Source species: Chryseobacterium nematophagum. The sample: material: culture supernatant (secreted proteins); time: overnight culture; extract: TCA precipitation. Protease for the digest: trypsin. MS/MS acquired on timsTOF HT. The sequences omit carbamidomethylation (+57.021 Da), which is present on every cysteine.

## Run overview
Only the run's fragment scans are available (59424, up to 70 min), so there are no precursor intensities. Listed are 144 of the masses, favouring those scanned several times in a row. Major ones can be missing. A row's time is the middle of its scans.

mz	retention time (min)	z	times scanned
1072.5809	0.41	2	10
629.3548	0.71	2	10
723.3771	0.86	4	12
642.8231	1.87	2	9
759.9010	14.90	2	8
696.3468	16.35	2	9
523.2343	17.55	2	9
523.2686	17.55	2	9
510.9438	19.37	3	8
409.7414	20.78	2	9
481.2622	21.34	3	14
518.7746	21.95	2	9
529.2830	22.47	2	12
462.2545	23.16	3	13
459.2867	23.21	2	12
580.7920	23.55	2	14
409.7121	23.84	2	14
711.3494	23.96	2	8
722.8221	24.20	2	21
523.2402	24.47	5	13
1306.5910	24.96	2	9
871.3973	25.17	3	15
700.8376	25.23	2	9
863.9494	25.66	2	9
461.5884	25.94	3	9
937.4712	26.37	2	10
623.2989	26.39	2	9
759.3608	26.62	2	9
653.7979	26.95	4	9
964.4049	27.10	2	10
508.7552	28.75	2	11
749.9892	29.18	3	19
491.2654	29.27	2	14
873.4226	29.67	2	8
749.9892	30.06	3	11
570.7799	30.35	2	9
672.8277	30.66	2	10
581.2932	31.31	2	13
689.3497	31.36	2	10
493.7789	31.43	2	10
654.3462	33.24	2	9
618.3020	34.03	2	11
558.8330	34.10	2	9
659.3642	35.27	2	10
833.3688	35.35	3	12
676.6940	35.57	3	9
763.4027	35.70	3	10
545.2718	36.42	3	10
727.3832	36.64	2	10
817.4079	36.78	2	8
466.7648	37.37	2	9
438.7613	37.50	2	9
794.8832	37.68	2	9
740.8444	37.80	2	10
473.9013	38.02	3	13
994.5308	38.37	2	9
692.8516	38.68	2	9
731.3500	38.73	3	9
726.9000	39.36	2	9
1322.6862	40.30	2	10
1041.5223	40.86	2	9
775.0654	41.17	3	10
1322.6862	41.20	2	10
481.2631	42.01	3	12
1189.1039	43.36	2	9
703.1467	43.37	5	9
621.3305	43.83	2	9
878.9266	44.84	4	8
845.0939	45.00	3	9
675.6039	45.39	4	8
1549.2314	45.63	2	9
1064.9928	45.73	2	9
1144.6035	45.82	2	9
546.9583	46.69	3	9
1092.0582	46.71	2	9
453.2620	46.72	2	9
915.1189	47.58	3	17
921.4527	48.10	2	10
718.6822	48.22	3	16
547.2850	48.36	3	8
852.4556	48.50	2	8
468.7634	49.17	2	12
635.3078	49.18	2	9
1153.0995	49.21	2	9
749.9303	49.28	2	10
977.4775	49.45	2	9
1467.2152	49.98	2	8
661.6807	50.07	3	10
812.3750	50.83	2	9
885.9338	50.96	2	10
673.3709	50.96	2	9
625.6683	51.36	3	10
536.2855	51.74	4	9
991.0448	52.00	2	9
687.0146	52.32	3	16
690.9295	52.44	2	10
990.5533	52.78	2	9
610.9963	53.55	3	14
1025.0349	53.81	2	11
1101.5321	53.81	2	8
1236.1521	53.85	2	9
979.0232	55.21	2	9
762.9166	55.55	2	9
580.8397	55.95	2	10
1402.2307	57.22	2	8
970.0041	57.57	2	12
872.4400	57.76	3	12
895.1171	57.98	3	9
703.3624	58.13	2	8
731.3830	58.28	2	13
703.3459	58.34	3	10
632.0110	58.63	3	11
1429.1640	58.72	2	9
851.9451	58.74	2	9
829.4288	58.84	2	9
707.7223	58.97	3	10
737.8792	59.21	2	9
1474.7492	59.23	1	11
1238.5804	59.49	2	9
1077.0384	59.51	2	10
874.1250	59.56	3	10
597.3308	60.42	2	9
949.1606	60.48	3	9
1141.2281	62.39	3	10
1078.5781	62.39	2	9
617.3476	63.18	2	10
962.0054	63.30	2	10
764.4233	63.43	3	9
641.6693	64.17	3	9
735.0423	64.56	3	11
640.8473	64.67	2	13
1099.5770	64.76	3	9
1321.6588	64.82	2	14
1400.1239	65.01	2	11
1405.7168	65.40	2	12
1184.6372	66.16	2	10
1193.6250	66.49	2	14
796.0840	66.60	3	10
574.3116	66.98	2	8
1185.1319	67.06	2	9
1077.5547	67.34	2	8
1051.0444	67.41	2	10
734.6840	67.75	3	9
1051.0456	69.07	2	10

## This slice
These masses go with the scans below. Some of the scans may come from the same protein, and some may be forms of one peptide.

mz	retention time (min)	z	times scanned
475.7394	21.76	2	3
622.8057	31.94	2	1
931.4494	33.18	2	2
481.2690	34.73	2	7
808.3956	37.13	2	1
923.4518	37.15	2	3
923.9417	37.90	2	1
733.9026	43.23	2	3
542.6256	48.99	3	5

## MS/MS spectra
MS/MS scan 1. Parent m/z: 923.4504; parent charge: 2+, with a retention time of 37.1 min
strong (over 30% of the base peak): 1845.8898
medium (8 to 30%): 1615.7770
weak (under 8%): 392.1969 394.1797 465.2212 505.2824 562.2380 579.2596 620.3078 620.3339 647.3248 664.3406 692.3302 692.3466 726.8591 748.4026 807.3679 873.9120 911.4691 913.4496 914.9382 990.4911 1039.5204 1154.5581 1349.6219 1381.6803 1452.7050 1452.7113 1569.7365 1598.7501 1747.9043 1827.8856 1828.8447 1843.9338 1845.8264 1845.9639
Sequences that fit:
- VMYANIDQYKDLNMK [very strong]
From: Phospholipase (D1632_13000, A0A3M7LAG9)
Matched peaks: y3 392.1969, b3 394.1797, b4 465.2212, y4 505.2824, b5-NH3 562.2380, b5 579.2596, y5 620.3078, b6 692.3466, y12(2+) 726.8591, y6 748.4026, b7 807.3679, y14(2+) 873.9120, y7 911.4691, p-NH3(2+) 914.9382, y8 1039.5204, y9 1154.5581, y11 1381.6803, y12 1452.7113, y13-NH3 1598.7501, y13 1615.7770, p 1845.8898

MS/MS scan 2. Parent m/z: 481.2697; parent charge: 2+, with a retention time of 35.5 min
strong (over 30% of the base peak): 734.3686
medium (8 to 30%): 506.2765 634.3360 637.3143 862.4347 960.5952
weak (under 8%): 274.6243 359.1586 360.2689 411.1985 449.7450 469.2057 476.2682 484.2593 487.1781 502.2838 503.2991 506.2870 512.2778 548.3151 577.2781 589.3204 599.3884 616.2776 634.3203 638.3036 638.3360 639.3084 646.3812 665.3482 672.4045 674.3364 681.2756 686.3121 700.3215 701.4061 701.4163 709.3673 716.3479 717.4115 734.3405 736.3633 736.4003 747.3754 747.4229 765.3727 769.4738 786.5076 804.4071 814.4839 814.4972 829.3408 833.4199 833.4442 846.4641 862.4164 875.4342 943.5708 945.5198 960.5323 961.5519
Sequences that fit: no confident match

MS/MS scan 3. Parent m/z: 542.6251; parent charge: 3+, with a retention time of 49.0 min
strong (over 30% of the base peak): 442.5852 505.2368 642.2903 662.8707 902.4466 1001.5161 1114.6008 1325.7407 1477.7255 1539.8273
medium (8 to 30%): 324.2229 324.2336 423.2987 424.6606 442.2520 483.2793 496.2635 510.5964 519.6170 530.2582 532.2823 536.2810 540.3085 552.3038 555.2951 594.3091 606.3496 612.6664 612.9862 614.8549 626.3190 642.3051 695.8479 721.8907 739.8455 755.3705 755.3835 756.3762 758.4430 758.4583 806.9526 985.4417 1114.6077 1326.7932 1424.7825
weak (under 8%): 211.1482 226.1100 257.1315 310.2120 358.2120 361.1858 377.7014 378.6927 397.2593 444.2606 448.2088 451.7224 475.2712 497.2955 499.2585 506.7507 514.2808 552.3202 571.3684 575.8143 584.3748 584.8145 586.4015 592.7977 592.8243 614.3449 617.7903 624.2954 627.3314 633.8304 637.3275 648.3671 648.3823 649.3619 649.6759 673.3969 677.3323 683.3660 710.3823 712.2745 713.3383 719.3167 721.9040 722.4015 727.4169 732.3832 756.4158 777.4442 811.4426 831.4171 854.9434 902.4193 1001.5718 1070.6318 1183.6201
Sequences that fit:
- SDVPLIVFLHGSGER [very strong]
From: Phospholipase (D1632_13000, A0A3M7LAG9)
Matched peaks: VPL internal 310.2120, y3 361.1858, VPLI internal 423.2987, y12(3+) 442.2520, y12(3+) 13C 442.5852, y4 448.2088, y8(2+) 451.7224, y13(3+) 475.2712, y5 505.2368, b10-H2O(2+) 552.3202, y11(2+) 614.3449, y6 642.2903, y12(2+) 662.8707, y7 755.3835, y8 902.4466, y9 1001.5161, y10 1114.6008

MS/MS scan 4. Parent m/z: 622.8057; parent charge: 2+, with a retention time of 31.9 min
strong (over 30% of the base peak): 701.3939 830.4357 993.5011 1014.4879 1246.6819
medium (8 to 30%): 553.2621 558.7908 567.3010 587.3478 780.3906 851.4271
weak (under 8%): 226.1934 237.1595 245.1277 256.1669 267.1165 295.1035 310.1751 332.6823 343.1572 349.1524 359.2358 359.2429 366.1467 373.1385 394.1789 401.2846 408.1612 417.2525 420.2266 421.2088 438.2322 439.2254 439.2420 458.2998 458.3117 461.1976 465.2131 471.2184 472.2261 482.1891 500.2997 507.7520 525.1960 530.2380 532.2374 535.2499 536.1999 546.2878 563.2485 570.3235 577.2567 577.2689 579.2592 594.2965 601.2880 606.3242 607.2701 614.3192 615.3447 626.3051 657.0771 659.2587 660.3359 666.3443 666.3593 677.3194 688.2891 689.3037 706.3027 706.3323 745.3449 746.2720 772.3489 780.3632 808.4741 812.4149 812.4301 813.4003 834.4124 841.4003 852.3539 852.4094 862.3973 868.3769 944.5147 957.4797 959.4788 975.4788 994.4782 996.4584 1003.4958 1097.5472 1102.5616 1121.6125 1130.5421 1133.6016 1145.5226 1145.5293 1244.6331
Compared with scan 1, this peptide measures about 601.29 Da lighter. Shared peaks include that scan's b3, b4 and b5. Shifted by that mass: scan 1's y7 to 310.1751 (y2 here), y8 to 438.2322 (y3 here), y9 to 553.2621 (y4 here), y11 to 780.3906 (y6 here), y12 to 851.4271 (y7 here).
Sequences that fit:
- VMYANIDQYK [very strong]
From: Phospholipase (D1632_13000, A0A3M7LAG9)
Matched peaks: y2 310.1751, YAN internal 349.1524, MYA internal 366.1467, b3 394.1789, y3-H2O 420.2266, y3-NH3 421.2088, y3 438.2322, b4 465.2131, NIDQ internal 471.2184, y8(2+) 507.7520, y4-H2O 535.2499, y4 553.2621, b5 579.2592, y5 666.3443, y6 780.3906, y7 851.4271, y8 1014.4879, y9 1145.5293

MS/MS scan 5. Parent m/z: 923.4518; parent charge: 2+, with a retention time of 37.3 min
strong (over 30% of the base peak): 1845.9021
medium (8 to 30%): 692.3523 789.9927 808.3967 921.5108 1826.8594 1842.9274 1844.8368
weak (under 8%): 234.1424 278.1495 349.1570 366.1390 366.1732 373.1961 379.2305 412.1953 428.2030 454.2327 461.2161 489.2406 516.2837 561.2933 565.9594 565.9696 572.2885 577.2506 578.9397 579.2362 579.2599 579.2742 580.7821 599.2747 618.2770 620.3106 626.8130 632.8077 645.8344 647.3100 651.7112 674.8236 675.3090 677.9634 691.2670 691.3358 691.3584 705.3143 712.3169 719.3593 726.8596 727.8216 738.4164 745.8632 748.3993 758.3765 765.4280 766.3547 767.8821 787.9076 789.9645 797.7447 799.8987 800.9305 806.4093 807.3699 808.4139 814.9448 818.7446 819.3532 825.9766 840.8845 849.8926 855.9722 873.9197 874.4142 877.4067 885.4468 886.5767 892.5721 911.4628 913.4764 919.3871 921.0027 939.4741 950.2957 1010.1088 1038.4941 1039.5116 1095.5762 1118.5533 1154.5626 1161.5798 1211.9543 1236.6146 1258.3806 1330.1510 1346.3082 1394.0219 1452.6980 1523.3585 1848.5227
The same precursor as scan 1 and at about the same time. The peaks in common include that scan's y5, y6, y7, y8, y9, y12, y12(2+) and y14(2+).
Sequences that fit:
- VMYANIDQYKDLNMK [very strong]
From: Phospholipase (D1632_13000, A0A3M7LAG9)
Matched peaks: y2 278.1495, b5 579.2599, y5 620.3106, b6-NH3 675.3090, y11(2+) 691.3358, b6 692.3523, y12(2+) 726.8596, y6 748.3993, b7 807.3699, y13(2+) 808.3967, y14(2+) 873.9197, y14(2+) 13C 874.4142, y7 911.4628, y8 1039.5116, y9 1154.5626, y12 1452.6980

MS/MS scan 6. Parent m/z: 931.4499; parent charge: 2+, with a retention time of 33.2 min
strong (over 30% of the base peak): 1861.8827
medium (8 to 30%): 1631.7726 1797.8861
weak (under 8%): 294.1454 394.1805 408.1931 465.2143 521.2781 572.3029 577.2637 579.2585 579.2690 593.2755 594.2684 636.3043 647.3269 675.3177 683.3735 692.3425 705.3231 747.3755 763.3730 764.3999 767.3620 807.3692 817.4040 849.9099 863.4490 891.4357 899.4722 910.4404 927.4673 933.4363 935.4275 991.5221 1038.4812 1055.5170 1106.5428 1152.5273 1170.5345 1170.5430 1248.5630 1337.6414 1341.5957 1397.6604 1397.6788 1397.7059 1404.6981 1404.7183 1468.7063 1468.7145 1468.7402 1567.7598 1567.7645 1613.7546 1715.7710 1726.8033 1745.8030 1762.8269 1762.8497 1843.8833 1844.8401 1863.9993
Against scan 5, the neutral mass is about 16.00 Da heavier. Recurring here: scan 5's b5, b6 and b7. Shifted by that mass: scan 5's y2 to 294.1454, y5 to 636.3043, y6 to 764.3999, y7 to 927.4673, y8 to 1055.5170.
Sequences that fit:
- VMYANIDQYKDLNM[Oxidation]K [very strong]
From: Phospholipase (D1632_13000, A0A3M7LAG9)
Matched peaks: y2 294.1454, b3 394.1805, y3 408.1931, b4 465.2143, y4 521.2781, y5-CH4SO 572.3029, y9-NH3(2+) 577.2637, b5 579.2585, y5 636.3043, b6-NH3 675.3177, b6 692.3425, y6-NH3 747.3755, y6 764.3999, b7 807.3692, y7-NH3 910.4404, y7 927.4673, b8 935.4275, y8-CH4SO 991.5221, y8-NH3 1038.4812, y8 1055.5170, y9-CH4SO 1106.5428, y9-H2O 1152.5273, y9 1170.5430, b11 1341.5957, y11 1397.6788, y12-CH4SO 1404.7183, y12 1468.7063, y13-CH4SO 1567.7645, y13-H2O 1613.7546, y13 1631.7726, b14 1715.7710, y14-NH3 1745.8030, y14 1762.8269, p 1861.8827

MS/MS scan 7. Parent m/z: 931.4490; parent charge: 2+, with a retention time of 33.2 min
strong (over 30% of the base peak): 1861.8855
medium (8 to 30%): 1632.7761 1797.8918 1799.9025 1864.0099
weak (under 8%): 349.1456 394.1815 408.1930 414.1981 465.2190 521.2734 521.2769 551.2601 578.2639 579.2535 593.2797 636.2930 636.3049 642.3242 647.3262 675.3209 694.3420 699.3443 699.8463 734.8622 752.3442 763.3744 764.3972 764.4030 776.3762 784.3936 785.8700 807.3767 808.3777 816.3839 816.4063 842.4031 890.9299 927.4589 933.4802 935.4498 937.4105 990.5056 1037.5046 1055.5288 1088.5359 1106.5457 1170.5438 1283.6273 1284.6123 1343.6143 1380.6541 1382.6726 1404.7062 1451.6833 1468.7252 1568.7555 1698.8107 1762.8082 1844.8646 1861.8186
The same precursor as scan 6 and at about the same time. The peaks in common include that scan's y4, y5, y6, y7, y8, y9, y12 and y14.
Sequences that fit:
- VMYANIDQYKDLNM[Oxidation]K [very strong]
From: Phospholipase (D1632_13000, A0A3M7LAG9)
Matched peaks: b3 394.1815, y3 408.1930, b4 465.2190, y4 521.2769, b5 579.2535, y5 636.3049, y10(2+) 642.3242, b6-NH3 675.3209, y11(2+) 699.3443, y11(2+) 13C 699.8463, y12(2+) 734.8622, y6 764.3972, b13-NH3(2+) 776.3762, y13-CH4SO(2+) 784.3936, b7 807.3767, y13(2+) 816.3839, y7 927.4589, y8-H2O 1037.5046, y8 1055.5288, y9-CH4SO 1106.5457, y9 1170.5438, y10 1283.6273, y11-NH3 1380.6541, y12-NH3 1451.6833, y12 1468.7252, b13 1568.7555, y14 1762.8082, p 1861.8855

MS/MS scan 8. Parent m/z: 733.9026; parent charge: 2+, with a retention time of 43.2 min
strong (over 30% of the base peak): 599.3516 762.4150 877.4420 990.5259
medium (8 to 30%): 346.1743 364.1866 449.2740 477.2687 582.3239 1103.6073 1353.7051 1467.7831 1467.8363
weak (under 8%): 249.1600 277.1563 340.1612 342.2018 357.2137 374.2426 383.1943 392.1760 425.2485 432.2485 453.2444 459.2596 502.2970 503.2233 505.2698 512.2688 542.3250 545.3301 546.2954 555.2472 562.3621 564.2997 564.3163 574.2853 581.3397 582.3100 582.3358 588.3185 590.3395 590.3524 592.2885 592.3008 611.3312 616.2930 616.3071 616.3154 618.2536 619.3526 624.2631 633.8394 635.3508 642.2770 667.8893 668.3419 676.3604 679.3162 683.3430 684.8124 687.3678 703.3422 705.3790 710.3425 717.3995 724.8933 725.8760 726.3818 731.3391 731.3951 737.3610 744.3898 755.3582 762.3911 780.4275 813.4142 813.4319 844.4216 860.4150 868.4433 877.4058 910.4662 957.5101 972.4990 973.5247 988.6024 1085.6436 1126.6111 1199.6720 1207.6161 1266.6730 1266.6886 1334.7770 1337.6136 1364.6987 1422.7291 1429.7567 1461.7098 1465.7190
Sequences that fit:
- ISYILDYPQNIK [very strong]
From: Phospholipase (D1632_13000, A0A3M7LAG9)
Matched peaks: YI-CO internal 249.1600, YI internal 277.1563, PQN internal 340.1612, ILD internal 342.2018, b3-H2O 346.1743, y3-NH3 357.2137, b3 364.1866, y3 374.2426, a4 449.2740, PQNI internal 453.2444, b4-H2O 459.2596, b4 477.2687, y4 502.2970, YPQN internal 503.2233, a5 562.3621, y5-NH3 582.3239, b5 590.3524, y5 599.3516, y10(2+) 633.8394, b6-H2O 687.3678, b6 705.3790, p-H2O(2+) 724.8933, y6 762.4150, y7-NH3 860.4150, b7 868.4433, y7 877.4420, y8 990.5259, y9 1103.6073, y10 1266.6730, y11 1353.7051

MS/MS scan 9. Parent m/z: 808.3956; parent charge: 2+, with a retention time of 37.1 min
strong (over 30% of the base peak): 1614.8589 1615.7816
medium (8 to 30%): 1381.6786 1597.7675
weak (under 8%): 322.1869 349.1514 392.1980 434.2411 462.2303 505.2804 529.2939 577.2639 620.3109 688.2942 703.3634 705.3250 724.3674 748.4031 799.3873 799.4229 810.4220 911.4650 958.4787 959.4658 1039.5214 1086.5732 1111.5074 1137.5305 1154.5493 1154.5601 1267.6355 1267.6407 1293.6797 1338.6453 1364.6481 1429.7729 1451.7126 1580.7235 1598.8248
Compared with scan 1, the neutral mass is about 230.11 Da lighter. The peaks in common include scan 1's y3, y4, y5, y6, y7, y8, y9 and y11. Moved by the same mass: that scan's b5 to 349.1514 (b3 here), b6 to 462.2303 (b4 here), b7 to 577.2639 (b5 here).
Sequences that fit:
- YANIDQYKDLNMK [very strong]
From: Phospholipase (D1632_13000, A0A3M7LAG9)
Matched peaks: b3 349.1514, y3 392.1980, a4 434.2411, b4 462.2303, y4 505.2804, b5 577.2639, y5 620.3109, b6-NH3 688.2942, b6 705.3250, y6 748.4031, p-H2O(2+) 799.3873, y7 911.4650, y8 1039.5214, b9 1111.5074, y9-NH3 1137.5305, y9 1154.5493, y10 1267.6355, b11 1338.6453, y11-NH3 1364.6481, y11 1381.6786, p 1615.7816

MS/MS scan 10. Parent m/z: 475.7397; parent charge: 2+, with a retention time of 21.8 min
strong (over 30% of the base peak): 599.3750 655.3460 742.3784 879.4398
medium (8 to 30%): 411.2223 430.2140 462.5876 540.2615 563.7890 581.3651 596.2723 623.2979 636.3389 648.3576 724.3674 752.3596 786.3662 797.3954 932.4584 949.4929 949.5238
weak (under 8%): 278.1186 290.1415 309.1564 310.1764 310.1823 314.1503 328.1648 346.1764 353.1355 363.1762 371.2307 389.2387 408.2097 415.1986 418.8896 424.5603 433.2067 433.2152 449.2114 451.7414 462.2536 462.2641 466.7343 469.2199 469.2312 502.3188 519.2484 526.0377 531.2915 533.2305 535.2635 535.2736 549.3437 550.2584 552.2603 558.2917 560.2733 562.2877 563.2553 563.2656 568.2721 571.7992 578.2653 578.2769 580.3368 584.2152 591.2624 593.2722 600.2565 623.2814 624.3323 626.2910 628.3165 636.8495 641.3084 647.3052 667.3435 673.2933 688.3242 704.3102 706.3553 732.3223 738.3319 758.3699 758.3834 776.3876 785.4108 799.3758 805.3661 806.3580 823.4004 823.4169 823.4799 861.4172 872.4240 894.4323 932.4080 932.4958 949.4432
Sequences that fit:
- AHSPFTYK [very strong]
From: Phospholipase (D1632_13000, A0A3M7LAG9)
Matched peaks: y2 310.1764, PFT-H2O internal 328.1648, PFT internal 346.1764, y6-NH3(2+) 363.1762, y3 411.2223, SPFT internal 433.2067, p-H2O(2+) 466.7343, HSPF internal 469.2199, b5 540.2615, y4 558.2917, b6-H2O 623.2979, b6 641.3084, y5 655.3460, y6-H2O 724.3674, y6 742.3784, b7-H2O 786.3662, y7-H2O 861.4172, y7 879.4398

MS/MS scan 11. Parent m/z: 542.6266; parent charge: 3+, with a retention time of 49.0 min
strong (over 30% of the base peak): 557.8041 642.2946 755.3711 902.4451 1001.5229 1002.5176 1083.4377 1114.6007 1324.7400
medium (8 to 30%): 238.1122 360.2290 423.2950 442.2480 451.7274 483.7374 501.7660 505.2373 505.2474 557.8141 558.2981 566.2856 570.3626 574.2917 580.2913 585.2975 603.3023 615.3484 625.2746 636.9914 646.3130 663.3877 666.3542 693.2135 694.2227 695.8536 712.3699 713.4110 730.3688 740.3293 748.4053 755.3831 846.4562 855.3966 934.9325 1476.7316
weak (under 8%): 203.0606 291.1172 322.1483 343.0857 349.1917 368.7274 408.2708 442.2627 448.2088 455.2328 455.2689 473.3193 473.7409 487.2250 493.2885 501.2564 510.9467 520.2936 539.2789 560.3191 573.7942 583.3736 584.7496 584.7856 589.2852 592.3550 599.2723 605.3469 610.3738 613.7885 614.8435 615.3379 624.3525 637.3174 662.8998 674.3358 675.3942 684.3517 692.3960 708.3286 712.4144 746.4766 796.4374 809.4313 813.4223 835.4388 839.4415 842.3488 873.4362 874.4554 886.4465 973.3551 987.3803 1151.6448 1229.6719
The same precursor as scan 3 and at about the same time. Recurring here: that scan's y5, y6, y7, y8, y8(2+), y9, y10 and y12(3+).
Sequences that fit:
- SDVPLIVFLHGSGER [very strong]
From: Phospholipase (D1632_13000, A0A3M7LAG9)
Matched peaks: IVF internal 360.2290, VPLI internal 423.2950, y12(3+) 442.2480, y4 448.2088, y8(2+) 451.7274, y5-H2O 487.2250, y9(2+) 501.2564, y5 505.2373, y10(2+) 557.8041, PLIVF internal 570.3626, y11-H2O(2+) 605.3469, b12-H2O(2+) 624.3525, y6-NH3 625.2746, y6 642.2946, y13(2+) 712.4144, y7 755.3831, y8 902.4451, y9 1001.5229, y9 13C 1002.5176, y10 1114.6007, y12 1324.7400

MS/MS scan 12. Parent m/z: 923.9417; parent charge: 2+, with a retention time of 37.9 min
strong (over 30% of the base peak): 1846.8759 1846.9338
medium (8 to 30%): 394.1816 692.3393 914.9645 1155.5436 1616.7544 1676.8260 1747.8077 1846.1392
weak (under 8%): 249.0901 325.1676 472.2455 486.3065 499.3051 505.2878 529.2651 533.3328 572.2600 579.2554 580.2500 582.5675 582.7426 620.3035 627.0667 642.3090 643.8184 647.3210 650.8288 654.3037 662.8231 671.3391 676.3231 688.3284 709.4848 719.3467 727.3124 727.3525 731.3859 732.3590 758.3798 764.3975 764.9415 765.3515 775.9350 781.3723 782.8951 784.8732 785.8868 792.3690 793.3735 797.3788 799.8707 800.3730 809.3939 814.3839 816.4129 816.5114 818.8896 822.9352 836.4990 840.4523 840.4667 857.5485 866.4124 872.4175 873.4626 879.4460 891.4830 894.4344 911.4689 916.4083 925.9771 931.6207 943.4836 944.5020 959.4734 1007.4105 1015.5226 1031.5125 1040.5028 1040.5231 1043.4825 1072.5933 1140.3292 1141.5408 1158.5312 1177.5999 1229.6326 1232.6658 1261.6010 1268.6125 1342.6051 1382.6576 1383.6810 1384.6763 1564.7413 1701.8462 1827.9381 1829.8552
Relative to scan 5, this peptide measures about 0.98 Da heavier. Shared peaks include that scan's b5, b6, y5 and y7. Moved by the same mass, divided by the ion's charge: scan 5's y8 to 1040.5028, y9 to 1155.5436, y12(2+) to 727.3525.
Sequences that fit:
- VMYANIDQ[Deamidated]YKDLNMK [strong]
From: Phospholipase (D1632_13000, A0A3M7LAG9)
Matched peaks: b3 394.1816, y4 505.2878, b5 579.2554, y5 620.3035, b6 692.3393, b12-H2O(2+) 719.3467, y12(2+) 727.3525, y6-NH3 731.3859, y13-H2O(2+) 799.8707, y13-NH3(2+) 800.3730, y7-NH3 894.4344, y7 911.4689, y8 1040.5028, y9 1155.5436, y10 1268.6125, b11 1342.6051, y11 1382.6576, y13 1616.7544, y14 1747.8077, p 1846.8759

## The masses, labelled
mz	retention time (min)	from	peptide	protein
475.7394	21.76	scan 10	AHSPFTYK	Phospholipase (A0A3M7LAG9)
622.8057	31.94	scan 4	VMYANIDQYK	Phospholipase (A0A3M7LAG9)
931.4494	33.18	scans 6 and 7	VMYANIDQYKDLNM[Oxidation]K	Phospholipase (A0A3M7LAG9)
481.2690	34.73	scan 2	not assigned	-
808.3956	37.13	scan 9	YANIDQYKDLNMK	Phospholipase (A0A3M7LAG9)
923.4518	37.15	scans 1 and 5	VMYANIDQYKDLNMK	Phospholipase (A0A3M7LAG9)
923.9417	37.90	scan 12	VMYANIDQ[Deamidated]YKDLNMK	Phospholipase (A0A3M7LAG9)
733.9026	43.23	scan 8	ISYILDYPQNIK	Phospholipase (A0A3M7LAG9)
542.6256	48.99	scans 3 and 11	SDVPLIVFLHGSGER	Phospholipase (A0A3M7LAG9)

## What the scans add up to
- Scans 1, 3, 4, 5, 6, 7, 8, 9, 10, 11 and 12: 6 peptides of Phospholipase (D1632_13000, A0A3M7LAG9). These scans cover residues 38-64, 73-80 and 159-173 of its 235 residues.